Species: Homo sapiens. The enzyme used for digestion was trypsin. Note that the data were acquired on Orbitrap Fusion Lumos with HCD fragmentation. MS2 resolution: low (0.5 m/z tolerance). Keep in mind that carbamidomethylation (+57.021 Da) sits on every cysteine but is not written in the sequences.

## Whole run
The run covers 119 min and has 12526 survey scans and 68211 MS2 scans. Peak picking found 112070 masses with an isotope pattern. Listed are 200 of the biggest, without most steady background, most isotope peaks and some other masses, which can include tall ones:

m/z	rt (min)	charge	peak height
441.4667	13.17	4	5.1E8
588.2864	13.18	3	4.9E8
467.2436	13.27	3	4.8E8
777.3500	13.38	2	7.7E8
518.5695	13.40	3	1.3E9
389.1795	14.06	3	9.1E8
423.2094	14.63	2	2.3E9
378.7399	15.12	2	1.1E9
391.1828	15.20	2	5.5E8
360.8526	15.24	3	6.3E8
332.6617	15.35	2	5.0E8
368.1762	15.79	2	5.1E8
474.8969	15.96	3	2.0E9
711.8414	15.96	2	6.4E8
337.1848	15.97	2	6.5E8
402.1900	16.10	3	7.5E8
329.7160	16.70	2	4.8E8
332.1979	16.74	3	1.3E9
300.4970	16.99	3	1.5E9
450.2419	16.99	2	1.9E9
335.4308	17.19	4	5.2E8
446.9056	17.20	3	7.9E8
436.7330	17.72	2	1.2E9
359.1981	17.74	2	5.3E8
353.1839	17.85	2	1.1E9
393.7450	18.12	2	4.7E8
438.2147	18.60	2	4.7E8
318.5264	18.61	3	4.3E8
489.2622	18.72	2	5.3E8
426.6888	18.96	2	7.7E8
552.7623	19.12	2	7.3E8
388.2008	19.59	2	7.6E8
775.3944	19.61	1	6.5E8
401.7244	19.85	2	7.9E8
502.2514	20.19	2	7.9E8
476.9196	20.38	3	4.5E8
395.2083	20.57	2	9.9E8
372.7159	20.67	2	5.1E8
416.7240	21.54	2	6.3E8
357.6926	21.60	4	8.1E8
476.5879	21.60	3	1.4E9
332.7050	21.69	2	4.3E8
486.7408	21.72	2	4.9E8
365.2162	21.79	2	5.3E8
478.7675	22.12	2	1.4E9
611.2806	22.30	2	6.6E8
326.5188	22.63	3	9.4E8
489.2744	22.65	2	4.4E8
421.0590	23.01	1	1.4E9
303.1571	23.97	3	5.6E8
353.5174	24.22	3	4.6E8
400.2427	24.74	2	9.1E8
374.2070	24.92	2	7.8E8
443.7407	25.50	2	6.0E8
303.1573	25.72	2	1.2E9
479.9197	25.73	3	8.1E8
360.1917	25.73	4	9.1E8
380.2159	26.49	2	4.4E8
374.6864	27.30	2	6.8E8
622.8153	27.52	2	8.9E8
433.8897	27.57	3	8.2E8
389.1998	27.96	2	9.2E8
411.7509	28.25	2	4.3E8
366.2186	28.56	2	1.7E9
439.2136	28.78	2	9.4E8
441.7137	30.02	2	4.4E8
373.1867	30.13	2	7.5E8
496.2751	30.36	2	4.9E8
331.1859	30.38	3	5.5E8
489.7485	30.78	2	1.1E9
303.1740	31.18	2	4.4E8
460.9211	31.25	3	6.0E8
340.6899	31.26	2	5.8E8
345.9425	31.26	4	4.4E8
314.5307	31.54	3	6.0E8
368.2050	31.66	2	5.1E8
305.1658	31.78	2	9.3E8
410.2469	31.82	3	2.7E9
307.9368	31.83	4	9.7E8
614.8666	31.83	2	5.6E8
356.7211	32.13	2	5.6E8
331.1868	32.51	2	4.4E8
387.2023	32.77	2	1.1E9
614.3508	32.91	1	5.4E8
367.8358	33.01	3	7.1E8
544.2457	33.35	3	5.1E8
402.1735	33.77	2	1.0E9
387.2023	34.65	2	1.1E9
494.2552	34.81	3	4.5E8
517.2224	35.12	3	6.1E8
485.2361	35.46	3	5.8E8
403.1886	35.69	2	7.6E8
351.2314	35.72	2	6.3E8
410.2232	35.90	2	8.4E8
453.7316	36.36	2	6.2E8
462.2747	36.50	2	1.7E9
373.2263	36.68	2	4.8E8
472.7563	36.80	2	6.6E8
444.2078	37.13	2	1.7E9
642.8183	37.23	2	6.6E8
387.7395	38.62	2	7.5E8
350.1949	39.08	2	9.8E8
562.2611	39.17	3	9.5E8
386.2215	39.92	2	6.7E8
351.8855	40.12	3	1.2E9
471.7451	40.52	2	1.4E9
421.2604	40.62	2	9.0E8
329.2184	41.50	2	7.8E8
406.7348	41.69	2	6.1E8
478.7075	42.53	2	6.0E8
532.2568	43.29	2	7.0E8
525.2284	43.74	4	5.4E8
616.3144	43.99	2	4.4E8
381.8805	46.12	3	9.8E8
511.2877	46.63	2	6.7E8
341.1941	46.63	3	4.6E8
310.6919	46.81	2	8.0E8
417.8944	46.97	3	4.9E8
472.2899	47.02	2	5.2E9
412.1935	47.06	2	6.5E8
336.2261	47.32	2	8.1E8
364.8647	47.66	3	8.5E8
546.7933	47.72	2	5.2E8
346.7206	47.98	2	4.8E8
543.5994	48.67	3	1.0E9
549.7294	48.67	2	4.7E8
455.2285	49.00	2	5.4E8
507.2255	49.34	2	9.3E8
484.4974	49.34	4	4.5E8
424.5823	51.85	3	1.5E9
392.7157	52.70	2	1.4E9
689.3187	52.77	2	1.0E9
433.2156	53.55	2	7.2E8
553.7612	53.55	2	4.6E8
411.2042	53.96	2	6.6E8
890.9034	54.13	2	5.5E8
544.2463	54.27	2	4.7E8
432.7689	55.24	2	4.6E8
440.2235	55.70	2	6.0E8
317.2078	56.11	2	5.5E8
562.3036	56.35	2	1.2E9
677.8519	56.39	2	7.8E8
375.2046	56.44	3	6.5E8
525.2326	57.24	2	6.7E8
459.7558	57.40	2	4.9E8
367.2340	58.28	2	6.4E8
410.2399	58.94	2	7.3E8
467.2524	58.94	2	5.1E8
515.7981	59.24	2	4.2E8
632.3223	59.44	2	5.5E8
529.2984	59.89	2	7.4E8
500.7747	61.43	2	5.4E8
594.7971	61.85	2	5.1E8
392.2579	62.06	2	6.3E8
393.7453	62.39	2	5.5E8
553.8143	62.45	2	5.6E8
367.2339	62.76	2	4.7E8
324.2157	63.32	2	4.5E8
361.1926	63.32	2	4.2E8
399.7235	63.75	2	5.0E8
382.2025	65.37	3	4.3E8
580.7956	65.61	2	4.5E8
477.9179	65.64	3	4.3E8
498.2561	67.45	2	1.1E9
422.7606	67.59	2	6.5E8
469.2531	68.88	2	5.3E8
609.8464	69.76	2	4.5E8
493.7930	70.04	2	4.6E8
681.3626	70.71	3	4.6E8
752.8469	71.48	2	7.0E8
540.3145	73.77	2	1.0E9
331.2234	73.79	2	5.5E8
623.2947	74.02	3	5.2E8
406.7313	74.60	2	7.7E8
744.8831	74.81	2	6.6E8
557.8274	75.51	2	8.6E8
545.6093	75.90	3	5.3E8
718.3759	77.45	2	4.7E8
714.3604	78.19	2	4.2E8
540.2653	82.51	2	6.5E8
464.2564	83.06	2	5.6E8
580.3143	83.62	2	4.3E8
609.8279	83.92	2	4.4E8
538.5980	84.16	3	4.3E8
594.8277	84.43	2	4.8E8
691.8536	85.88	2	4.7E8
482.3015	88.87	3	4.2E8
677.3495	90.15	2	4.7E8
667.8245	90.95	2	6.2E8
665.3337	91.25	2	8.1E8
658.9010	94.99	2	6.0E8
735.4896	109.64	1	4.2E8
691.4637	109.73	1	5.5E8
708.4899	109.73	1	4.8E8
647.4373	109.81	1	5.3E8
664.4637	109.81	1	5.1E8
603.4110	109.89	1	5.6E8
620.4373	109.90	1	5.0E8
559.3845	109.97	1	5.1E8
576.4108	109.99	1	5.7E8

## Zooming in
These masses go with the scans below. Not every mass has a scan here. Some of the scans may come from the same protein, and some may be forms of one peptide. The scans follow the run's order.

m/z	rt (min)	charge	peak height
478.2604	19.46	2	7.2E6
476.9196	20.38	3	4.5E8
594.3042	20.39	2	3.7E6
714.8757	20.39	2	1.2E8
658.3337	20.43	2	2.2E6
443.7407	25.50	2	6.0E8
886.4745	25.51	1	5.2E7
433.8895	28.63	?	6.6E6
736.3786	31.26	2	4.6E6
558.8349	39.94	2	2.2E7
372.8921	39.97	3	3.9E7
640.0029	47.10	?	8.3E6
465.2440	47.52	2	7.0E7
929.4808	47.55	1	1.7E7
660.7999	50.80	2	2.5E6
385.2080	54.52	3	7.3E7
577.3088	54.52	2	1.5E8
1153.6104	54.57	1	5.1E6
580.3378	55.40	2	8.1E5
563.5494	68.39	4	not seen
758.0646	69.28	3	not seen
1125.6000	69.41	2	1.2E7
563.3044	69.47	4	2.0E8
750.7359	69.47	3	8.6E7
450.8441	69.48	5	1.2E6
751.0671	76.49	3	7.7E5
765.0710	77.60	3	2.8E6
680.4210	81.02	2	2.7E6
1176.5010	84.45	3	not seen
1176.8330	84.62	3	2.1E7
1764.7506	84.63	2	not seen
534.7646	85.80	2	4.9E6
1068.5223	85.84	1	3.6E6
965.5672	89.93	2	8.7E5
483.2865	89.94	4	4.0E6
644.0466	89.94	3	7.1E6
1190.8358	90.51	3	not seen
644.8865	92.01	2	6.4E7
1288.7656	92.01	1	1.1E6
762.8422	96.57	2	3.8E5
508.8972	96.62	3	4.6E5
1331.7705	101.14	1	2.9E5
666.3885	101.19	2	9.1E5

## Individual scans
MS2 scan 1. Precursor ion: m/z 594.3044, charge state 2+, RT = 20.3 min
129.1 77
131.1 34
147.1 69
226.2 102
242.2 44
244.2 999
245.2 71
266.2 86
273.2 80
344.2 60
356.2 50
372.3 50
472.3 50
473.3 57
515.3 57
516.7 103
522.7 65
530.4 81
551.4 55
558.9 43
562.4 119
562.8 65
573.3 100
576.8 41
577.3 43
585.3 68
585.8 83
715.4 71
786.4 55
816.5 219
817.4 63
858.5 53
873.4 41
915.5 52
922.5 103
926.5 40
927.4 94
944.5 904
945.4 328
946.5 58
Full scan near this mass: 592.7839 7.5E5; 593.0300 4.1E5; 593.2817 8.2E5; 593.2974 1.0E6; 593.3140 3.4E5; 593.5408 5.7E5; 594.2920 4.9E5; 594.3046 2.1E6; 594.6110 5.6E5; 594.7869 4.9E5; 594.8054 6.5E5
Candidate: ASNVTNKNDPK (near certain)
Fragment annotation:
129.1 77 y1-H2O+
131.1 34 a2+
147.1 69 y1+
226.2 102 y2-H2O+
242.2 44 unknown
244.2 999 y2+
245.2 71 unknown
266.2 86 unknown
273.2 80 b3+
344.2 60 a4+
356.2 50 unknown
372.3 50 b4+
472.3 50 unknown
473.3 57 unknown
515.3 57 y9++
516.7 103 unknown
522.7 65 unknown
530.4 81 unknown
551.4 55 unknown
558.9 43 y10++
562.4 119 unknown
562.8 65 unknown
573.3 100 unknown
576.8 41 unknown
577.3 43 unknown
585.3 68 precursor-H2O++
585.8 83 unknown
715.4 71 unknown
786.4 55 unknown
816.5 219 y7+
817.4 63 y7+ isotope
858.5 53 unknown
873.4 41 unknown
915.5 52 y8+
922.5 103 unknown
926.5 40 b9-H2O+
927.4 94 b9-NH3+
944.5 904 b9+
945.4 328 b9+ isotope
946.5 58 unknown

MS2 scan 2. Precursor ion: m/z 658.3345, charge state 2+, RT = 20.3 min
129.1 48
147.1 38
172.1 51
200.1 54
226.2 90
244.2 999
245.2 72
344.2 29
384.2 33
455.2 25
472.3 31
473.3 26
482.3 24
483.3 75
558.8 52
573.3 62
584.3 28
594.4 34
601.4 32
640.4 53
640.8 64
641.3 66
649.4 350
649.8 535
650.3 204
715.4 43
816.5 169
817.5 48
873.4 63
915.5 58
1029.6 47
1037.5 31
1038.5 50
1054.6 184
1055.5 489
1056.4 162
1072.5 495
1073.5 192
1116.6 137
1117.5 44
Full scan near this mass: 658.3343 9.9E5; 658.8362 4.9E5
Against scan 1, this peptide measures about 128.06 Da heavier. Recurring here: scan 1's y1+, y2+, y7+, y8+ and y10++. Moved by the same mass: that scan's b9+ to 1072.5 (b10+ here).
Candidate: QASNVTNKNDPK (near certain)
Fragment annotation:
129.1 48 y1-H2O+
147.1 38 y1+
172.1 51 a2+
200.1 54 b2+
226.2 90 y2-H2O+
244.2 999 y2+
245.2 72 unknown
344.2 29 unknown
384.2 33 b4-NH3+
455.2 25 y4-H2O+
472.3 31 a5+
473.3 26 unknown
482.3 24 b5-H2O+
483.3 75 b5-NH3+
558.8 52 y10++
573.3 62 a6+
584.3 28 unknown
594.4 34 y11++
601.4 32 unknown
640.4 53 unknown
640.8 64 unknown
641.3 66 unknown
649.4 350 precursor-H2O++
649.8 535 unknown
650.3 204 unknown
715.4 43 unknown
816.5 169 y7+
817.5 48 y7+ isotope
873.4 63 unknown
915.5 58 y8+
1029.6 47 y9+
1037.5 31 unknown
1038.5 50 unknown
1054.6 184 b10-H2O+
1055.5 489 b10-NH3+
1056.4 162 b10-NH3+ isotope
1072.5 495 b10+
1073.5 192 b10+ isotope
1116.6 137 y10+
1117.5 44 y10+ isotope

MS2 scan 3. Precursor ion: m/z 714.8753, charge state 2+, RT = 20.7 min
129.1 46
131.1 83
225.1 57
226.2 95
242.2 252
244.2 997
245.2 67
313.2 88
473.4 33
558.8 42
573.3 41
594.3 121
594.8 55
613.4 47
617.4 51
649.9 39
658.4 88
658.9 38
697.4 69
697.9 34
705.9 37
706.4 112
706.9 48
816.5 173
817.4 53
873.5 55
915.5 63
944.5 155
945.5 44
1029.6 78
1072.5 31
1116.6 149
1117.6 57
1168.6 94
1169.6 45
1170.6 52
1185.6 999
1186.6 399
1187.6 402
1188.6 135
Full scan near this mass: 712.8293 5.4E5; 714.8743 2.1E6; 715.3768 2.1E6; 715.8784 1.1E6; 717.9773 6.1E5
Relative to scan 2, the neutral mass is about 113.08 Da heavier. Recurring here: that scan's y2+, y7+, y8+, y9+, y10+, y10++ and y11++. Moved by the same mass: scan 2's b2+ to 313.2 (b3+ here), b10+ to 1185.6 (b11+ here).
Candidate: LQASNVTNKNDPK (near certain)
Fragment annotation:
129.1 46 y1-H2O+
131.1 83 unknown
225.1 57 b2-NH3+
226.2 95 y2-H2O+
242.2 252 b2+
244.2 997 y2+
245.2 67 unknown
313.2 88 b3+
473.4 33 y4+
558.8 42 y10++
573.3 41 unknown
594.3 121 y11++
594.8 55 unknown
613.4 47 b6+
617.4 51 unknown
649.9 39 unknown
658.4 88 y12++
658.9 38 unknown
697.4 69 unknown
697.9 34 unknown
705.9 37 precursor-H2O++
706.4 112 unknown
706.9 48 unknown
816.5 173 y7+
817.4 53 y7+ isotope
873.5 55 unknown
915.5 63 y8+
944.5 155 unknown
945.5 44 unknown
1029.6 78 y9+
1072.5 31 unknown
1116.6 149 y10+
1117.6 57 y10+ isotope
1168.6 94 b11-NH3+
1169.6 45 unknown
1170.6 52 y11-NH3+
1185.6 999 b11+
1186.6 399 b11+ isotope
1187.6 402 y11+
1188.6 135 y11+ isotope

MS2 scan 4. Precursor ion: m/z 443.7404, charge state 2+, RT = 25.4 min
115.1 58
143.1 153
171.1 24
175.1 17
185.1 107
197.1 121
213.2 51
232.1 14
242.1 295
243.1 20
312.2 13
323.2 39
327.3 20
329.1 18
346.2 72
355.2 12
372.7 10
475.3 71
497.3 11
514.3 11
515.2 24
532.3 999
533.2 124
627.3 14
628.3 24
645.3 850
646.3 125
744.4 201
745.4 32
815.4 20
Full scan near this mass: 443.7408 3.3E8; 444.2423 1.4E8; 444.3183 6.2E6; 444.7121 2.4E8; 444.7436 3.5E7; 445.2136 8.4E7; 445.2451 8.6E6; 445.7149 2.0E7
Candidate: AAVLGENGR (near certain)
Fragment annotation:
115.1 58 a2+
143.1 153 b2+
171.1 24 unknown
175.1 17 y1+
185.1 107 unknown
197.1 121 unknown
213.2 51 unknown
232.1 14 y2+
242.1 295 b3+
243.1 20 unknown
312.2 13 unknown
323.2 39 y6++
327.3 20 a4+
329.1 18 unknown
346.2 72 y3+
355.2 12 unknown
372.7 10 unknown
475.3 71 y4+
497.3 11 unknown
514.3 11 y5-H2O+
515.2 24 y5-NH3+
532.3 999 y5+
533.2 124 y5+ isotope
627.3 14 unknown
628.3 24 y6-NH3+
645.3 850 y6+
646.3 125 y6+ isotope
744.4 201 y7+
745.4 32 y7+ isotope
815.4 20 y8+

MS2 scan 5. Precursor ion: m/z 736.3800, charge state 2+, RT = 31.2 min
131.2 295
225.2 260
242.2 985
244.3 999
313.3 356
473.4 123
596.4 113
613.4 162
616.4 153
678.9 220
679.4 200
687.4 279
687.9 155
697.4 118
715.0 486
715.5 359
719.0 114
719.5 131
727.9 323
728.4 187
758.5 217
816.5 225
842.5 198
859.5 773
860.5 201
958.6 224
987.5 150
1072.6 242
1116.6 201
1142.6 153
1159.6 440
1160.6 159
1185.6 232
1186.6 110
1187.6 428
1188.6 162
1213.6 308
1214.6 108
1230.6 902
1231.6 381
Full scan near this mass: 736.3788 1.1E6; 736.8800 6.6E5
Relative to scan 3, the neutral mass is about 43.01 Da heavier. Shared peaks include scan 3's b2+, b3+, b6+, y2+ and y4+. Shifted by that mass: scan 3's y7+ to 859.5, y8+ to 958.6, y9+ to 1072.6, y10+ to 1159.6, y11+ to 1230.6.
Candidate: LQASNVTNK[+43.0058]NDPK (very likely)
Fragment annotation:
131.2 295 unknown
225.2 260 b2-NH3+
242.2 985 b2+
244.3 999 y2+
313.3 356 b3+
473.4 123 y4+
596.4 113 b6-NH3+
613.4 162 b6+
616.4 153 unknown
678.9 220 unknown
679.4 200 unknown
687.4 279 unknown
687.9 155 unknown
697.4 118 b7-NH3+
715.0 486 unknown
715.5 359 unknown
719.0 114 unknown
719.5 131 unknown
727.9 323 unknown
728.4 187 unknown
758.5 217 y6+
816.5 225 unknown
842.5 198 y7-NH3+
859.5 773 y7+
860.5 201 y7+ isotope
958.6 224 y8+
987.5 150 unknown
1072.6 242 y9+
1116.6 201 unknown
1142.6 153 y10-NH3+
1159.6 440 y10+
1160.6 159 y10+ isotope
1185.6 232 unknown
1186.6 110 unknown
1187.6 428 unknown
1188.6 162 unknown
1213.6 308 unknown
1214.6 108 unknown
1230.6 902 y11+
1231.6 381 y11+ isotope

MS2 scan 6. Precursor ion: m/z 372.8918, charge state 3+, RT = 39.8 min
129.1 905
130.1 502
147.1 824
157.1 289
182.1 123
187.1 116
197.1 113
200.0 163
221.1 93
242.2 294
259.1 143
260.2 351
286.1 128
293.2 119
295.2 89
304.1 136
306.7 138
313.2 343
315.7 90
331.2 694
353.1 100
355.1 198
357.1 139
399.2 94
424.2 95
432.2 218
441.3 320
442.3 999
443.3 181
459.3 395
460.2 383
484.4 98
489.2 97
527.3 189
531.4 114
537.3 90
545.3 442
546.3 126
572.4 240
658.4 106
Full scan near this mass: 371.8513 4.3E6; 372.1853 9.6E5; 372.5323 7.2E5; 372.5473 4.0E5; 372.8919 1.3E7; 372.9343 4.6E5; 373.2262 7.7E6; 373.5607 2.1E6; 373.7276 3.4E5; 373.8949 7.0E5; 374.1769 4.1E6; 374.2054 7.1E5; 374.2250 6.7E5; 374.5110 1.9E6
Candidate: LKSSELQAIK (near certain)
Fragment annotation:
129.1 905 y1-H2O+
130.1 502 unknown
147.1 824 y1+
157.1 289 unknown
182.1 123 unknown
187.1 116 unknown
197.1 113 unknown
200.0 163 unknown
221.1 93 unknown
242.2 294 b2+
259.1 143 unknown
260.2 351 y2+
286.1 128 unknown
293.2 119 unknown
295.2 89 unknown
304.1 136 unknown
306.7 138 unknown
313.2 343 y3-H2O+
315.7 90 unknown
331.2 694 y3+
353.1 100 unknown
355.1 198 unknown
357.1 139 unknown
399.2 94 b4-NH3+
424.2 95 unknown
432.2 218 unknown
441.3 320 y4-H2O+
442.3 999 y4-NH3+
443.3 181 y4-NH3+ isotope
459.3 395 y4+
460.2 383 unknown
484.4 98 unknown
489.2 97 unknown
527.3 189 b5-H2O+
531.4 114 unknown
537.3 90 unknown
545.3 442 b5+
546.3 126 b5+ isotope
572.4 240 y5+
658.4 106 b6+

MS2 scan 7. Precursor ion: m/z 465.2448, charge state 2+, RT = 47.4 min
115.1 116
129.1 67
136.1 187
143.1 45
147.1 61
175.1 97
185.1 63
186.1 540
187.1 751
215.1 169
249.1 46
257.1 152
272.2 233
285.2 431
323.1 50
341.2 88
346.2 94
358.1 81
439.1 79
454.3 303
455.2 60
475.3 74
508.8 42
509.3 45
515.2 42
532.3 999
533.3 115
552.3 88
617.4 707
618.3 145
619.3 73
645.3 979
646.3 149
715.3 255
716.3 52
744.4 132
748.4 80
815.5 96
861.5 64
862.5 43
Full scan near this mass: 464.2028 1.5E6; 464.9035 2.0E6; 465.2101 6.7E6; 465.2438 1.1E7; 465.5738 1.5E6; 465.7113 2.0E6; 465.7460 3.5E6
Against scan 4, the neutral mass is about 43.01 Da heavier. The peaks in common include scan 4's y1+, y3+, y4+, y5+, y6+, y6++, y7+ and y8+. Moved by the same mass: scan 4's b2+ to 186.1, b3+ to 285.2.
Candidate: [+43.0058]-AAVLGENGR (very likely)
Fragment annotation:
115.1 116 b1+
129.1 67 unknown
136.1 187 unknown
143.1 45 unknown
147.1 61 unknown
175.1 97 y1+
185.1 63 unknown
186.1 540 b2+
187.1 751 unknown
215.1 169 y2-NH3+
249.1 46 unknown
257.1 152 a3+
272.2 233 unknown
285.2 431 b3+
323.1 50 y6++
341.2 88 unknown
346.2 94 y3+
358.1 81 unknown
439.1 79 unknown
454.3 303 unknown
455.2 60 b5+
475.3 74 y4+
508.8 42 unknown
509.3 45 unknown
515.2 42 y5-NH3+
532.3 999 y5+
533.3 115 y5+ isotope
552.3 88 unknown
617.4 707 unknown
618.3 145 unknown
619.3 73 unknown
645.3 979 y6+
646.3 149 y6+ isotope
715.3 255 unknown
716.3 52 unknown
744.4 132 y7+
748.4 80 unknown
815.5 96 y8+
861.5 64 unknown
862.5 43 unknown

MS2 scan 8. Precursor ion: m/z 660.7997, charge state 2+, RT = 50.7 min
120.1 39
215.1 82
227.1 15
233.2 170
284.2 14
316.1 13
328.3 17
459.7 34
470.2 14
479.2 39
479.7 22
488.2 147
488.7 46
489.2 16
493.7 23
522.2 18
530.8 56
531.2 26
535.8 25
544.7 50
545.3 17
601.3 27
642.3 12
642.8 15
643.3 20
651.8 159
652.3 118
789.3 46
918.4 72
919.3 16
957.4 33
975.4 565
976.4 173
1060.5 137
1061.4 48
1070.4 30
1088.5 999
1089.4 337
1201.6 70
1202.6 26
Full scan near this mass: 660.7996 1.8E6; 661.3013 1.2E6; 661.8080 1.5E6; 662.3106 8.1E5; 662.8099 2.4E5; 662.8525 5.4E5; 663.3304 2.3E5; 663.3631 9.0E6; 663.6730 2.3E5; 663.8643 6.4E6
Candidate: TRDDGDEEGLLT (near certain)
Fragment annotation:
120.1 39 y1+
215.1 82 y2-H2O+
227.1 15 unknown
233.2 170 y2+
284.2 14 unknown
316.1 13 unknown
328.3 17 y3-H2O+
459.7 34 b8++
470.2 14 b4-H2O+
479.2 39 unknown
479.7 22 unknown
488.2 147 b4+
488.7 46 unknown
489.2 16 unknown
493.7 23 unknown
522.2 18 unknown
530.8 56 unknown
531.2 26 unknown
535.8 25 unknown
544.7 50 b10++
545.3 17 b5+
601.3 27 unknown
642.3 12 b6-H2O+
642.8 15 unknown
643.3 20 unknown
651.8 159 precursor-H2O++
652.3 118 unknown
789.3 46 b7+
918.4 72 b8+
919.3 16 b8+ isotope
957.4 33 b9-H2O+
975.4 565 b9+
976.4 173 b9+ isotope
1060.5 137 a10+
1061.4 48 unknown
1070.4 30 b10-H2O+
1088.5 999 b10+
1089.4 337 b10+ isotope
1201.6 70 unknown
1202.6 26 unknown

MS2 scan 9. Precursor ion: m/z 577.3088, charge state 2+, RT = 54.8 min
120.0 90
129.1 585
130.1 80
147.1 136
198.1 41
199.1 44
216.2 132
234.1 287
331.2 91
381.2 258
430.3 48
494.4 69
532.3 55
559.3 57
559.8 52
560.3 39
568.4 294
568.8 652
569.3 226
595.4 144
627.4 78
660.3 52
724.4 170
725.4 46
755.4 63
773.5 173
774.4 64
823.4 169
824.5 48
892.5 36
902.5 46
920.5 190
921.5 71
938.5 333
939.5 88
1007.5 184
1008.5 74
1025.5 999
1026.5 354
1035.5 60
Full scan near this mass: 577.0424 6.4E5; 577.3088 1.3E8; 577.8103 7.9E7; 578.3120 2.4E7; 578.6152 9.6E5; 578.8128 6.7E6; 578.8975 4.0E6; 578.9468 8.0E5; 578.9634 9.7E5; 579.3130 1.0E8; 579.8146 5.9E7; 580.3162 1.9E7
Candidate: KSDVETIFSK (near certain)
Fragment annotation:
120.0 90 imm(F)
129.1 585 y1-H2O+
130.1 80 unknown
147.1 136 y1+
198.1 41 b2-H2O+
199.1 44 b2-NH3+
216.2 132 b2+
234.1 287 y2+
331.2 91 b3+
381.2 258 y3+
430.3 48 b4+
494.4 69 y4+
532.3 55 unknown
559.3 57 b5+
559.8 52 unknown
560.3 39 unknown
568.4 294 precursor-H2O++
568.8 652 unknown
569.3 226 unknown
595.4 144 y5+
627.4 78 unknown
660.3 52 b6+
724.4 170 y6+
725.4 46 y6+ isotope
755.4 63 b7-H2O+
773.5 173 b7+
774.4 64 b7+ isotope
823.4 169 y7+
824.5 48 y7+ isotope
892.5 36 a8+
902.5 46 b8-H2O+
920.5 190 b8+
921.5 71 unknown
938.5 333 y8+
939.5 88 y8+ isotope
1007.5 184 b9+
1008.5 74 unknown
1025.5 999 y9+
1026.5 354 y9+ isotope
1035.5 60 unknown

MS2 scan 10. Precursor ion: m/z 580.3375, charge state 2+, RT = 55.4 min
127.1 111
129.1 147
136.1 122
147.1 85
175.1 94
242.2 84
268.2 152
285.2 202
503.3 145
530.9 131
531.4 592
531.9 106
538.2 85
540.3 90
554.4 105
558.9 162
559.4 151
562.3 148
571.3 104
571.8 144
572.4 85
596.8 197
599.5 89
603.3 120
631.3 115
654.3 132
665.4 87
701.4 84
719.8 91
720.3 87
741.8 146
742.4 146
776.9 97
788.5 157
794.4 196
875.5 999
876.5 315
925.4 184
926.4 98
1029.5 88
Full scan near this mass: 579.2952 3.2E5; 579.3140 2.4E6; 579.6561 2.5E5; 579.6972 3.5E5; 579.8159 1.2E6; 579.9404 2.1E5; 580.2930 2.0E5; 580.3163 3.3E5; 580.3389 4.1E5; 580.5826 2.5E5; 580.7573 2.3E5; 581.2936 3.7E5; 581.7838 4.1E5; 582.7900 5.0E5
Candidate: LK[+43.0058]SSELQAIK (toss-up); [+43.0058]-LKSSELQAIK (long shot)
These differ only in where the modification sits.
Fragment annotation for the leading candidate:
127.1 111 unknown
129.1 147 y1-H2O+
136.1 122 unknown
147.1 85 y1+
175.1 94 unknown
242.2 84 y2-H2O+
268.2 152 b2-NH3+
285.2 202 b2+
503.3 145 unknown
530.9 131 unknown
531.4 592 unknown
531.9 106 unknown
538.2 85 unknown
540.3 90 unknown
554.4 105 unknown
558.9 162 unknown
559.4 151 unknown
562.3 148 unknown
571.3 104 unknown
571.8 144 unknown
572.4 85 unknown
596.8 197 unknown
599.5 89 unknown
603.3 120 unknown
631.3 115 unknown
654.3 132 unknown
665.4 87 unknown
701.4 84 y6+ or b6+
719.8 91 unknown
720.3 87 unknown
741.8 146 unknown
742.4 146 unknown
776.9 97 unknown
788.5 157 y7+
794.4 196 unknown
875.5 999 y8+
876.5 315 y8+ isotope
925.4 184 unknown
926.4 98 unknown
1029.5 88 y9-NH3+

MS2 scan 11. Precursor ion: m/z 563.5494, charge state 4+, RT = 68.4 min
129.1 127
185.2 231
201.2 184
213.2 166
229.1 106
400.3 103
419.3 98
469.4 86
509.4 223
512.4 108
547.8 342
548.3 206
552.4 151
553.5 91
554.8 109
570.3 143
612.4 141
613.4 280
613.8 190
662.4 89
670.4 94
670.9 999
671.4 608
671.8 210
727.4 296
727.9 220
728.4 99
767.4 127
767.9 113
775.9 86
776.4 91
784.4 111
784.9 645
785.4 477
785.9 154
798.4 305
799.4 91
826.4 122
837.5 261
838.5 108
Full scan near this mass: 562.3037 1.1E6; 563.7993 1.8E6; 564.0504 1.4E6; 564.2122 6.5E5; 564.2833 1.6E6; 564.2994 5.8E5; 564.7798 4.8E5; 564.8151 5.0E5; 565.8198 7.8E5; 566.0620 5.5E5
Candidate: VLAGQTLDIN[+0.9840]MAGEPKPDRPK (very likely)
Fragment annotation:
129.1 127 y1-H2O+
185.2 231 a2+
201.2 184 unknown
213.2 166 b2+
229.1 106 unknown
400.3 103 y3+
419.3 98 y7++
469.4 86 b5+
509.4 223 unknown
512.4 108 y9++
547.8 342 y10++
548.3 206 unknown
552.4 151 b6-H2O+
553.5 91 unknown
554.8 109 unknown
570.3 143 b6+
612.4 141 y5+
613.4 280 y11++
613.8 190 unknown
662.4 89 unknown
670.4 94 unknown
670.9 999 y12++
671.4 608 unknown
671.8 210 unknown
727.4 296 y13++
727.9 220 unknown
728.4 99 unknown
767.4 127 unknown
767.9 113 unknown
775.9 86 unknown
776.4 91 unknown
784.4 111 unknown
784.9 645 y14++
785.4 477 unknown
785.9 154 unknown
798.4 305 b8+
799.4 91 b8+ isotope
826.4 122 unknown
837.5 261 y7+
838.5 108 y7+ isotope

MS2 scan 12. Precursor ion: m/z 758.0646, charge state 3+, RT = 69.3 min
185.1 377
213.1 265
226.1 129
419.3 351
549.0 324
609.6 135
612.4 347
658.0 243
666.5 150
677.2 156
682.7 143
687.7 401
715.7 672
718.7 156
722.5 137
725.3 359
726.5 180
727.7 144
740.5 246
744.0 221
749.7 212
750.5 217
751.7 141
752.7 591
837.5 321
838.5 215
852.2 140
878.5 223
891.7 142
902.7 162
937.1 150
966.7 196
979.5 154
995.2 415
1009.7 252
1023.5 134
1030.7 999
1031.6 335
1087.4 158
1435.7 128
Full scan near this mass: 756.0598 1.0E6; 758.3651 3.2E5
Compared with scan 11, this peptide measures about 21.00 Da heavier. The peaks in common include that scan's b2+, y5+, y7+ and y7++.
Candidate: VLAGQTLDINMAGEPKPDRPK + a sodium ion in place of a proton (+21.982 Da) (site open) (very likely)
Fragment annotation:
185.1 377 a2+
213.1 265 b2+
226.1 129 y2-H2O+
419.3 351 y7++
549.0 324 unknown
609.6 135 unknown
612.4 347 y5+
658.0 243 unknown
666.5 150 b7-NH3+
677.2 156 b19+++
682.7 143 unknown
687.7 401 y19+++
715.7 672 unknown
718.7 156 b14++ or y13-NH3++
722.5 137 y6-H2O+
725.3 359 y20+++
726.5 180 unknown
727.7 144 unknown
740.5 246 y6+
744.0 221 unknown
749.7 212 unknown
750.5 217 unknown
751.7 141 unknown
752.7 591 unknown
837.5 321 y7+
838.5 215 y7+ isotope
852.2 140 y15++
878.5 223 unknown
891.7 142 unknown
902.7 162 y16++
937.1 150 b18++
966.7 196 y8+ or y17++
979.5 154 unknown
995.2 415 y18++
1009.7 252 unknown
1023.5 134 y9+
1030.7 999 y19++
1031.6 335 unknown
1087.4 158 y20++
1435.7 128 b14+

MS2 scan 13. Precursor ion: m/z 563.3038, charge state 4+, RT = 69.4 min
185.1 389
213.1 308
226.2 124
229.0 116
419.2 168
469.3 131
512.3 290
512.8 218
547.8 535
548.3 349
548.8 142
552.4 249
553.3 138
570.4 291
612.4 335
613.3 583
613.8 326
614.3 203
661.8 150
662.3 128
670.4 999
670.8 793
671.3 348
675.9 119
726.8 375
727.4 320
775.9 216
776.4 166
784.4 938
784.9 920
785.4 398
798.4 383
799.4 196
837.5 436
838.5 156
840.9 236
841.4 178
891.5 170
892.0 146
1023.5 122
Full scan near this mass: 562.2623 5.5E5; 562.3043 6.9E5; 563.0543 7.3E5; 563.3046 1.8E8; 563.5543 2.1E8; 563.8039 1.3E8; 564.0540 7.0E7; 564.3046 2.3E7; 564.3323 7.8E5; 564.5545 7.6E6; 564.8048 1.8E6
Against scan 11, this peptide measures about 0.98 Da lighter. Shared peaks include that scan's b8+, y5+, y7+, y7++, y9++, y10++, y11++ and y14++.
Candidate: VLAGQTLDINMAGEPKPDRPK (near certain)
Fragment annotation:
185.1 389 a2+
213.1 308 b2+
226.2 124 y2-H2O+
229.0 116 unknown
419.2 168 y7++
469.3 131 b5+
512.3 290 y9++
512.8 218 unknown
547.8 535 y10++
548.3 349 unknown
548.8 142 unknown
552.4 249 b6-H2O+
553.3 138 unknown
570.4 291 b6+
612.4 335 y5+
613.3 583 y11++
613.8 326 unknown
614.3 203 unknown
661.8 150 unknown
662.3 128 unknown
670.4 999 y12++
670.8 793 unknown
671.3 348 unknown
675.9 119 unknown
726.8 375 y13++
727.4 320 unknown
775.9 216 unknown
776.4 166 unknown
784.4 938 y14++
784.9 920 unknown
785.4 398 unknown
798.4 383 b8+
799.4 196 b8+ isotope
837.5 436 y7+
838.5 156 y7+ isotope
840.9 236 y15++
841.4 178 unknown
891.5 170 y16++
892.0 146 unknown
1023.5 122 y9+

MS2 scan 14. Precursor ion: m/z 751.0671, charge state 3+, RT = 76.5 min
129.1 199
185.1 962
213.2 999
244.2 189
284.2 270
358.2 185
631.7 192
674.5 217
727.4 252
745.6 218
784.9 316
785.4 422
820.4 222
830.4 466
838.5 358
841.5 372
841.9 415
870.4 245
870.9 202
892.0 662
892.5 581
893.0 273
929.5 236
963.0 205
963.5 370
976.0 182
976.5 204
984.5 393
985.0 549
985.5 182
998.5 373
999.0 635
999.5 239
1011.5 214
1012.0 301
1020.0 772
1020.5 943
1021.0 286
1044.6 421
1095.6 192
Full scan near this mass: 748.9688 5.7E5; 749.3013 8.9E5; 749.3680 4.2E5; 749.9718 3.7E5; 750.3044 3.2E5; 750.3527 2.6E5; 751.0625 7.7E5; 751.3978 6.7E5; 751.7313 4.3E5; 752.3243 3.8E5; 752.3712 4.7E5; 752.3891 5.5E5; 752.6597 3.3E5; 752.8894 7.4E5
Candidate: VLAGQTLDINMAGEPKPDR[+0.9840]PK (long shot)
Fragment annotation:
129.1 199 y1-H2O+
185.1 962 a2+
213.2 999 b2+
244.2 189 y2+
284.2 270 b3+
358.2 185 unknown
631.7 192 unknown
674.5 217 unknown
727.4 252 y13++
745.6 218 unknown
784.9 316 unknown
785.4 422 y14++
820.4 222 unknown
830.4 466 unknown
838.5 358 y7+
841.5 372 unknown
841.9 415 y15++
870.4 245 unknown
870.9 202 unknown
892.0 662 y16++
892.5 581 unknown
893.0 273 unknown
929.5 236 unknown
963.0 205 unknown
963.5 370 unknown
976.0 182 y18-NH3++ or y18-H2O++
976.5 204 unknown
984.5 393 unknown
985.0 549 y18++
985.5 182 unknown
998.5 373 unknown
999.0 635 unknown
999.5 239 unknown
1011.5 214 y19-NH3++ or y19-H2O++
1012.0 301 unknown
1020.0 772 y19++
1020.5 943 unknown
1021.0 286 unknown
1044.6 421 unknown
1095.6 192 y10+

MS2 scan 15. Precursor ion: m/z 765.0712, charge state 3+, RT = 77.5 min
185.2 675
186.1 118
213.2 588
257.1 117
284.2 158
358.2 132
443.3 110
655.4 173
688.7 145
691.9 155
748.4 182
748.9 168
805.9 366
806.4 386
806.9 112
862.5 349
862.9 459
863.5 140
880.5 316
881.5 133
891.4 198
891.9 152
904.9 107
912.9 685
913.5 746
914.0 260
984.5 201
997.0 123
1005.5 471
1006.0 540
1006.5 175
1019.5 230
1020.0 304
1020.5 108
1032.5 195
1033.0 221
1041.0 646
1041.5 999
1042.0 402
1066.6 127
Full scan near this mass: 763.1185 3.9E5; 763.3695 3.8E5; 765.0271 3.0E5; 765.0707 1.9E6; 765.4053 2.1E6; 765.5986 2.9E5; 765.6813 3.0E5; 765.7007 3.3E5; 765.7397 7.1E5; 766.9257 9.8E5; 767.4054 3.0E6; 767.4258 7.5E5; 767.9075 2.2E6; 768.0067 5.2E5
Candidate: no reliable match

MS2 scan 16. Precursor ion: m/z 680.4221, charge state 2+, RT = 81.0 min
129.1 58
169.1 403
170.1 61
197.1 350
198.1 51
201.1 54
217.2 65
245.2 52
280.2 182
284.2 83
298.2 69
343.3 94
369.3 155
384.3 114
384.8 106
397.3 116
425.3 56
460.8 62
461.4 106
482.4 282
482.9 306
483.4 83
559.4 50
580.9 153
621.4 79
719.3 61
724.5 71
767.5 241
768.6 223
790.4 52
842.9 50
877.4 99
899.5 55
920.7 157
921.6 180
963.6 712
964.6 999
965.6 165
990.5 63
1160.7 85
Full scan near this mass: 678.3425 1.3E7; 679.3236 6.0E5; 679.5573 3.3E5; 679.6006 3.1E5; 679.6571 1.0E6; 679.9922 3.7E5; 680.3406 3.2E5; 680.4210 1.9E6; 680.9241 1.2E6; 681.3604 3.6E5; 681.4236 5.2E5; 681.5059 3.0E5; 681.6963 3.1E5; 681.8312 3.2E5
Candidate: LSPVPVPR[+0.9840]AVPVK (toss-up)
Fragment annotation:
129.1 58 y1-H2O+
169.1 403 unknown
170.1 61 unknown
197.1 350 unknown
198.1 51 unknown
201.1 54 b2+
217.2 65 unknown
245.2 52 unknown
280.2 182 b3-H2O+
284.2 83 unknown
298.2 69 b3+
343.3 94 y3+
369.3 155 a4+
384.3 114 y7++
384.8 106 unknown
397.3 116 b4+
425.3 56 y4-NH3+
460.8 62 unknown
461.4 106 unknown
482.4 282 y9++
482.9 306 unknown
483.4 83 unknown
559.4 50 unknown
580.9 153 unknown
621.4 79 unknown
719.3 61 unknown
724.5 71 unknown
767.5 241 y7+
768.6 223 unknown
790.4 52 unknown
842.9 50 unknown
877.4 99 unknown
899.5 55 unknown
920.7 157 unknown
921.6 180 unknown
963.6 712 y9+
964.6 999 unknown
965.6 165 unknown
990.5 63 unknown
1160.7 85 unknown

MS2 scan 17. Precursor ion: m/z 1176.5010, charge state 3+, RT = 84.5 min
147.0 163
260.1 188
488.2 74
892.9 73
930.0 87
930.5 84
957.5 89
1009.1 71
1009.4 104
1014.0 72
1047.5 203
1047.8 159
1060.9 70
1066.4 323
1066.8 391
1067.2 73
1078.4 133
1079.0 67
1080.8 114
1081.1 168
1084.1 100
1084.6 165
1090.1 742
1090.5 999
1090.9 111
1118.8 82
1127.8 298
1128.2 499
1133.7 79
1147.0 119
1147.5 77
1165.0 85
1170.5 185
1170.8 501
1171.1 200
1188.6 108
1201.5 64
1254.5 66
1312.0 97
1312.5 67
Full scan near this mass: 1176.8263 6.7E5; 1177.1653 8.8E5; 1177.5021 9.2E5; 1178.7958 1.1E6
Candidate: TRDDGDEEGLLTHSEEELEHSQDTDADDGALQ (very likely)
Fragment annotation:
147.0 163 y1+
260.1 188 y2+
488.2 74 b4+
892.9 73 b16++
930.0 87 unknown
930.5 84 unknown
957.5 89 b17++ or b9-H2O+
1009.1 71 unknown
1009.4 104 b27+++
1014.0 72 b18++
1047.5 203 b28+++
1047.8 159 unknown
1060.9 70 unknown
1066.4 323 unknown
1066.8 391 b29+++
1067.2 73 unknown
1078.4 133 b19++
1079.0 67 unknown
1080.8 114 unknown
1081.1 168 unknown
1084.1 100 unknown
1084.6 165 unknown
1090.1 742 unknown
1090.5 999 b30+++
1090.9 111 unknown
1118.8 82 unknown
1127.8 298 unknown
1128.2 499 b31+++
1133.7 79 unknown
1147.0 119 b20++
1147.5 77 unknown
1165.0 85 unknown
1170.5 185 unknown
1170.8 501 precursor-H2O+++
1171.1 200 unknown
1188.6 108 unknown
1201.5 64 b11+
1254.5 66 b22++
1312.0 97 b23++
1312.5 67 unknown

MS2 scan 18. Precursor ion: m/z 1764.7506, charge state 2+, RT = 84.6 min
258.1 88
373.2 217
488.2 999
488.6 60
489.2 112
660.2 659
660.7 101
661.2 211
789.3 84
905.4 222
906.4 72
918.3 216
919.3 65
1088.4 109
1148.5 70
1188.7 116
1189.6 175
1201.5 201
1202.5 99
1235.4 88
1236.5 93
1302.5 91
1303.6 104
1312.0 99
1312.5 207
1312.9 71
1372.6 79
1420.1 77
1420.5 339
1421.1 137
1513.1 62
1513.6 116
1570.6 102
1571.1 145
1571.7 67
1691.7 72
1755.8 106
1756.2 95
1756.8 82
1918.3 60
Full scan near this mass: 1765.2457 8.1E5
Candidate: TRDDGDEEGLLTHSEEELEHSQDTDADDGALQ picked at isotope +1 (near certain)
Fragment annotation:
258.1 88 b2+
373.2 217 b3+
488.2 999 b4+
488.6 60 unknown
489.2 112 unknown
660.2 659 b6+
660.7 101 unknown
661.2 211 unknown
789.3 84 b7+
905.4 222 y9+
906.4 72 y9+ isotope
918.3 216 b8+
919.3 65 b8+ isotope
1088.4 109 b10+
1148.5 70 y11+
1188.7 116 unknown
1189.6 175 unknown
1201.5 201 b11+
1202.5 99 b11+ isotope
1235.4 88 y12+
1236.5 93 unknown
1302.5 91 b12+
1303.6 104 unknown
1312.0 99 unknown
1312.5 207 b23++
1312.9 71 unknown
1372.6 79 y13+
1420.1 77 unknown
1420.5 339 b25++
1421.1 137 unknown
1513.1 62 unknown
1513.6 116 b27++
1570.6 102 unknown
1571.1 145 b28++
1571.7 67 unknown
1691.7 72 unknown
1755.8 106 unknown
1756.2 95 unknown
1756.8 82 unknown
1918.3 60 unknown

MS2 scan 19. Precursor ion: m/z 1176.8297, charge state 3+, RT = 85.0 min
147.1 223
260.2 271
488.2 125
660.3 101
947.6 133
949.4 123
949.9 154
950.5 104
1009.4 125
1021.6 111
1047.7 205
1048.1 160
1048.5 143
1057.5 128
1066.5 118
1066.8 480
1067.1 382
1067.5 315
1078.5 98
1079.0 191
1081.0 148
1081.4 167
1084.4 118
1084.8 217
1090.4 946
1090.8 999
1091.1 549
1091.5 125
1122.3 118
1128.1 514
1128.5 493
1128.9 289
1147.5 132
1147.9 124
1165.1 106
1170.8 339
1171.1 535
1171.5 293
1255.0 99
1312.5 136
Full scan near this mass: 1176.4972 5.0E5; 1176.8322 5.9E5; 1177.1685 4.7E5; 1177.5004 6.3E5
Candidate: unidentified

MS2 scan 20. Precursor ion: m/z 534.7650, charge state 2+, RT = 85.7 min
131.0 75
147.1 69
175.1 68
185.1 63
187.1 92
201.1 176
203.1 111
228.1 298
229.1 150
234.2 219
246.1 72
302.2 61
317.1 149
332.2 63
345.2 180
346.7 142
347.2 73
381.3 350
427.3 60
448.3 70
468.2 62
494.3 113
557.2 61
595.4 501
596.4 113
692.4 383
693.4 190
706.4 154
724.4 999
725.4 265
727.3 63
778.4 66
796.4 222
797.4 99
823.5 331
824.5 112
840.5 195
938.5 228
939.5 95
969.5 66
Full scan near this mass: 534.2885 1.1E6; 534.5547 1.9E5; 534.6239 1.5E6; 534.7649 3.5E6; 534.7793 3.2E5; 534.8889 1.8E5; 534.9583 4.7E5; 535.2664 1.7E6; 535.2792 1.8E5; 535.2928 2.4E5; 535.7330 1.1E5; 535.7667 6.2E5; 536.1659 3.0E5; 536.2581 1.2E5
Compared with scan 9, the neutral mass is about 85.09 Da lighter. Shared peaks include scan 9's y1+, y2+, y3+, y4+, y5+, y6+, y7+ and y8+. Shifted by that mass: that scan's b2+ to 131.0 (b1+ here), b3+ to 246.1 (b2+ here), b4+ to 345.2 (b3+ here).
Candidate: [+43.0058]-SDVETIFSK (very likely)
Fragment annotation:
131.0 75 b1+
147.1 69 y1+
175.1 68 unknown
185.1 63 unknown
187.1 92 unknown
201.1 176 unknown
203.1 111 unknown
228.1 298 b2-H2O+
229.1 150 unknown
234.2 219 y2+
246.1 72 b2+
302.2 61 unknown
317.1 149 a3+
332.2 63 unknown
345.2 180 b3+
346.7 142 unknown
347.2 73 unknown
381.3 350 y3+
427.3 60 unknown
448.3 70 unknown
468.2 62 unknown
494.3 113 y4+
557.2 61 b5-H2O+
595.4 501 y5+
596.4 113 y5+ isotope
692.4 383 unknown
693.4 190 unknown
706.4 154 y6-H2O+
724.4 999 y6+
725.4 265 y6+ isotope
727.3 63 unknown
778.4 66 unknown
796.4 222 unknown
797.4 99 unknown
823.5 331 y7+
824.5 112 y7+ isotope
840.5 195 unknown
938.5 228 y8+
939.5 95 y8+ isotope
969.5 66 unknown

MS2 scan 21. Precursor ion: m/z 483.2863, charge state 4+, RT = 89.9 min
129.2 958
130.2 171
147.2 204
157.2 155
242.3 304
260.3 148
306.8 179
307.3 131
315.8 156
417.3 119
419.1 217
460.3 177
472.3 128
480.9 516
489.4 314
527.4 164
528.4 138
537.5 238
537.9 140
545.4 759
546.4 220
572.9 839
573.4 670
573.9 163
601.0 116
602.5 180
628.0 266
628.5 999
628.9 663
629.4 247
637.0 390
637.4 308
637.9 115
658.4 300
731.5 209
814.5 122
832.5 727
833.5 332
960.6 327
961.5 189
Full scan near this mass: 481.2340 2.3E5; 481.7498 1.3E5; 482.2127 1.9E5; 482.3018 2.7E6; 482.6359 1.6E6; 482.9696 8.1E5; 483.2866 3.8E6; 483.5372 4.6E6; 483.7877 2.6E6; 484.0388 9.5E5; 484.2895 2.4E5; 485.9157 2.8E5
Relative to scan 6, this peptide measures about 813.46 Da heavier. Recurring here: that scan's b2+, b5+, b6+, y1+ and y2+.
Candidate: LKSSELQAIKTELTQIK (near certain)
Fragment annotation:
129.2 958 y1-H2O+
130.2 171 unknown
147.2 204 y1+
157.2 155 unknown
242.3 304 b2+
260.3 148 y2+
306.8 179 unknown
307.3 131 unknown
315.8 156 unknown
417.3 119 unknown
419.1 217 unknown
460.3 177 unknown
472.3 128 unknown
480.9 516 y8++
489.4 314 y4+
527.4 164 b5-H2O+
528.4 138 unknown
537.5 238 y9++
537.9 140 unknown
545.4 759 b5+
546.4 220 b5+ isotope
572.9 839 y10++
573.4 670 unknown
573.9 163 unknown
601.0 116 unknown
602.5 180 y5+
628.0 266 y11-H2O++
628.5 999 unknown
628.9 663 unknown
629.4 247 unknown
637.0 390 y11++
637.4 308 unknown
637.9 115 unknown
658.4 300 b6+
731.5 209 y6+
814.5 122 y7-H2O+
832.5 727 y7+
833.5 332 y7+ isotope
960.6 327 y8+
961.5 189 y8+ isotope

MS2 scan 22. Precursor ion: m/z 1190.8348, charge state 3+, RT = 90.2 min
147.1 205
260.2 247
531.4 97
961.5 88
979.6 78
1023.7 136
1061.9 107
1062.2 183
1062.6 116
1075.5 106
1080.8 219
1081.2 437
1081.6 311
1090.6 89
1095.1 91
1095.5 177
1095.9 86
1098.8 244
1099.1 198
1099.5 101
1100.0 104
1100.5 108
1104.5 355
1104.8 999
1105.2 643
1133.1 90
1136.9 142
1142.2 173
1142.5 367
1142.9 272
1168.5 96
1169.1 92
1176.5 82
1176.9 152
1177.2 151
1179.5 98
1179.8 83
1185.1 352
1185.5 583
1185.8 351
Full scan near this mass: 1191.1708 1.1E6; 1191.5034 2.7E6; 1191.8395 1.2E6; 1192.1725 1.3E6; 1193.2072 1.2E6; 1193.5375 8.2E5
Candidate: not identified

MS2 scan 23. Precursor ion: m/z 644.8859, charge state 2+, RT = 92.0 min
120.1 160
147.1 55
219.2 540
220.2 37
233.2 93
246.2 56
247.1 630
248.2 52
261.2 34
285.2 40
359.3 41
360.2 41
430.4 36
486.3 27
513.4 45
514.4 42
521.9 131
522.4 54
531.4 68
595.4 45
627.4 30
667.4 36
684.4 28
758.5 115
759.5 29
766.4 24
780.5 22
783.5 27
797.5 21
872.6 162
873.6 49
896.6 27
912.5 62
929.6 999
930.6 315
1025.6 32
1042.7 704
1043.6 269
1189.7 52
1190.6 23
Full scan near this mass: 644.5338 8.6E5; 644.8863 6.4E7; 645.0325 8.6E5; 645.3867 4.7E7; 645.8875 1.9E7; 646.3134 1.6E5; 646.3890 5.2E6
Candidate: VFIGNLNTALVK (very likely); VFIGNLNTAIVK (long shot)
Leucine and isoleucine cannot be told apart here.
Fragment annotation for the leading candidate:
120.1 160 imm(F)
147.1 55 y1+
219.2 540 a2+
220.2 37 unknown
233.2 93 unknown
246.2 56 y2+
247.1 630 b2+
248.2 52 unknown
261.2 34 unknown
285.2 40 unknown
359.3 41 y3+
360.2 41 b3+
430.4 36 y4+
486.3 27 unknown
513.4 45 unknown
514.4 42 unknown
521.9 131 y10++
522.4 54 unknown
531.4 68 unknown
595.4 45 y11++
627.4 30 unknown
667.4 36 unknown
684.4 28 unknown
758.5 115 y7+
759.5 29 y7+ isotope
766.4 24 unknown
780.5 22 unknown
783.5 27 unknown
797.5 21 unknown
872.6 162 y8+
873.6 49 y8+ isotope
896.6 27 unknown
912.5 62 unknown
929.6 999 y9+
930.6 315 unknown
1025.6 32 unknown
1042.7 704 y10+
1043.6 269 unknown
1189.7 52 y11+
1190.6 23 y11+ isotope

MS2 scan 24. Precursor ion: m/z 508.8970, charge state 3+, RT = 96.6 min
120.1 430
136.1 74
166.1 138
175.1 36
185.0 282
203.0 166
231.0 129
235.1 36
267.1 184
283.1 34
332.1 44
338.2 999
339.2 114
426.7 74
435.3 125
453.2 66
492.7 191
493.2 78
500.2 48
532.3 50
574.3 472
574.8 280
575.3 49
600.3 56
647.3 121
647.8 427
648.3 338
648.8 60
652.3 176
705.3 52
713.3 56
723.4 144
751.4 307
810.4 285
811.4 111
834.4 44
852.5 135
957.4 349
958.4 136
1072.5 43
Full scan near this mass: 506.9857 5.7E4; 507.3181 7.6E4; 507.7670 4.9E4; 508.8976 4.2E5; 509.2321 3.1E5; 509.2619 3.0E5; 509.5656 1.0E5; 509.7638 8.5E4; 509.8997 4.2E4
Candidate: DDFYDRLFDYR (near certain)
Fragment annotation:
120.1 430 imm(F)
136.1 74 imm(Y)
166.1 138 unknown
175.1 36 y1+
185.0 282 unknown
203.0 166 a2+
231.0 129 b2+
235.1 36 unknown
267.1 184 unknown
283.1 34 unknown
332.1 44 unknown
338.2 999 y2+
339.2 114 unknown
426.7 74 unknown
435.3 125 y6++ or y3-H2O+
453.2 66 y3+
492.7 191 y7++
493.2 78 unknown
500.2 48 unknown
532.3 50 unknown
574.3 472 y8++
574.8 280 unknown
575.3 49 unknown
600.3 56 y4+
647.3 121 unknown
647.8 427 y9++
648.3 338 unknown
648.8 60 unknown
652.3 176 unknown
705.3 52 y10++
713.3 56 y5+
723.4 144 unknown
751.4 307 unknown
810.4 285 unknown
811.4 111 unknown
834.4 44 unknown
852.5 135 y6-NH3+
957.4 349 unknown
958.4 136 unknown
1072.5 43 b8+

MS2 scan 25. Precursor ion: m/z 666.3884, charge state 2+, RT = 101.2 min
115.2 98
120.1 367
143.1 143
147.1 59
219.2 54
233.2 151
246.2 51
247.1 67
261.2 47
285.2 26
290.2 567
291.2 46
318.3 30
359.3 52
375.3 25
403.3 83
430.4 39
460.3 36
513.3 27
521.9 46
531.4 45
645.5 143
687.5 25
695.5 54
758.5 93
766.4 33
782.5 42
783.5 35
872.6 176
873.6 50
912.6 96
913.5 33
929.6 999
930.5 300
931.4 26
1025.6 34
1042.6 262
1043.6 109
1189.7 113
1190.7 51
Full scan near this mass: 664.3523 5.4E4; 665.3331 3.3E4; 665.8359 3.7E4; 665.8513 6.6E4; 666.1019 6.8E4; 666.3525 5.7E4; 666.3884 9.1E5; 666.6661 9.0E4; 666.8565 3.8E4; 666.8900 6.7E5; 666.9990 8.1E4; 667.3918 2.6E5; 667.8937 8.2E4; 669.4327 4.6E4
Relative to scan 23, the neutral mass is about 43.01 Da heavier. The peaks in common include that scan's y3+, y4+, y7+, y8+, y9+, y10+, y10++ and y11+. Moved by the same mass: scan 23's b2+ to 290.2, b3+ to 403.3.
Candidate: [+43.0058]-VFIGNLNTALVK (very likely); [+43.0058]-VFIGNLNTAIVK (long shot)
Leucine and isoleucine cannot be told apart here.
Fragment annotation for the leading candidate:
115.2 98 a1+
120.1 367 imm(F)
143.1 143 b1+
147.1 59 y1+
219.2 54 unknown
233.2 151 unknown
246.2 51 y2+
247.1 67 unknown
261.2 47 unknown
285.2 26 unknown
290.2 567 b2+
291.2 46 unknown
318.3 30 unknown
359.3 52 y3+
375.3 25 a3+
403.3 83 b3+
430.4 39 y4+
460.3 36 b4+
513.3 27 y5-H2O+
521.9 46 y10++
531.4 45 y5+
645.5 143 y6+
687.5 25 b6+
695.5 54 unknown
758.5 93 y7+
766.4 33 unknown
782.5 42 unknown
783.5 35 unknown
872.6 176 y8+
873.6 50 y8+ isotope
912.6 96 y9-NH3+
913.5 33 y9-NH3+ isotope
929.6 999 y9+
930.5 300 y9+ isotope
931.4 26 unknown
1025.6 34 y10-NH3+
1042.6 262 y10+
1043.6 109 y10+ isotope
1189.7 113 y11+
1190.7 51 y11+ isotope

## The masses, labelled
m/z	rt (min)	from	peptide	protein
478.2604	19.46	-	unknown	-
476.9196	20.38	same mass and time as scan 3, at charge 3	LQASNVTNKNDPK	RALY
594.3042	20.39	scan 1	ASNVTNKNDPK	RALY
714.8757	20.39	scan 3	LQASNVTNKNDPK	RALY
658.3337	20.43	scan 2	QASNVTNKNDPK	RALY
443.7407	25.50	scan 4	AAVLGENGR	RALY
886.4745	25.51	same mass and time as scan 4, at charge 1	AAVLGENGR	RALY
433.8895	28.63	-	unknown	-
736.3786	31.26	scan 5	LQASNVTNK[+43.0058]NDPK	RALY
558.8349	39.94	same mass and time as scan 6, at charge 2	LKSSELQAIK	RALY
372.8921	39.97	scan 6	LKSSELQAIK	RALY
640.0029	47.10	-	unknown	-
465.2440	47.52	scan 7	[+43.0058]-AAVLGENGR	RALY
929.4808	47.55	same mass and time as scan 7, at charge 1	[+43.0058]-AAVLGENGR	RALY
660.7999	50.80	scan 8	TRDDGDEEGLLT	RALY
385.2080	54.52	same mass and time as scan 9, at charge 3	KSDVETIFSK	RALY
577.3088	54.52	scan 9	KSDVETIFSK	RALY
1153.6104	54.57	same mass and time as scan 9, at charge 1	KSDVETIFSK	RALY
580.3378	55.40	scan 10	LK[+43.0058]SSELQAIK (site uncertain)	RALY
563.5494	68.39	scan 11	VLAGQTLDIN[+0.9840]MAGEPKPDRPK	RALY
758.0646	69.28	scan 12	VLAGQTLDINMAGEPKPDRPK with a sodium ion in place of a proton (+21.982 Da); the site is not settled	RALY
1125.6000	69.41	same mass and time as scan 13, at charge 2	VLAGQTLDINMAGEPKPDRPK	RALY
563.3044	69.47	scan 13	VLAGQTLDINMAGEPKPDRPK	RALY
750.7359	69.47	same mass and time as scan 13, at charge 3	VLAGQTLDINMAGEPKPDRPK	RALY
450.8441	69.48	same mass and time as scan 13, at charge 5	VLAGQTLDINMAGEPKPDRPK	RALY
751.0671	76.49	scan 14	VLAGQTLDINMAGEPKPDR[+0.9840]PK (only a guess)	RALY, if the peptide is right
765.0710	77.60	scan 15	unknown	-
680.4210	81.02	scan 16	LSPVPVPR[+0.9840]AVPVK (only a guess)	RALY, if the peptide is right
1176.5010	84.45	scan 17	TRDDGDEEGLLTHSEEELEHSQDTDADDGALQ	RALY
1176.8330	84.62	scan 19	unknown	-
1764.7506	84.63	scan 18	TRDDGDEEGLLTHSEEELEHSQDTDADDGALQ picked at isotope +1	RALY
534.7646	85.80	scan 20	[+43.0058]-SDVETIFSK	RALY
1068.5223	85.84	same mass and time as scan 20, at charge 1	[+43.0058]-SDVETIFSK	RALY
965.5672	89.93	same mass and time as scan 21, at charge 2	LKSSELQAIKTELTQIK	RALY
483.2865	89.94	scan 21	LKSSELQAIKTELTQIK	RALY
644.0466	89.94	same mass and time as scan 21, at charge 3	LKSSELQAIKTELTQIK	RALY
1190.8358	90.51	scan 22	unknown	-
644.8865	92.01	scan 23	VFIGNLNTALVK	RALY (or a close relative)
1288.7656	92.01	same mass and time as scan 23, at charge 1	VFIGNLNTALVK	RALY (or a close relative)
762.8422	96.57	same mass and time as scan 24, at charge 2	DDFYDRLFDYR	RALY
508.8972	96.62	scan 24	DDFYDRLFDYR	RALY
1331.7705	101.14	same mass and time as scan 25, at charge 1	[+43.0058]-VFIGNLNTALVK	RALY (or a close relative)
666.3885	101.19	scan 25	[+43.0058]-VFIGNLNTALVK	RALY (or a close relative)

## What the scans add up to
- Scans 1, 2, 3, 4, 5, 6, 7, 8, 9, 10, 11, 12, 13, 17, 18, 20, 21, 23, 24 and 25: 13 peptides of RNA-binding protein Raly (RALY, Q9UKM9). These scans cover residues 5-17, 23-44, 70-99, 121-131, 182-198 and 275-306 of its 306 residues. 1 of the peptides could also come from a close relative. Scans 14 and 16 may belong here too.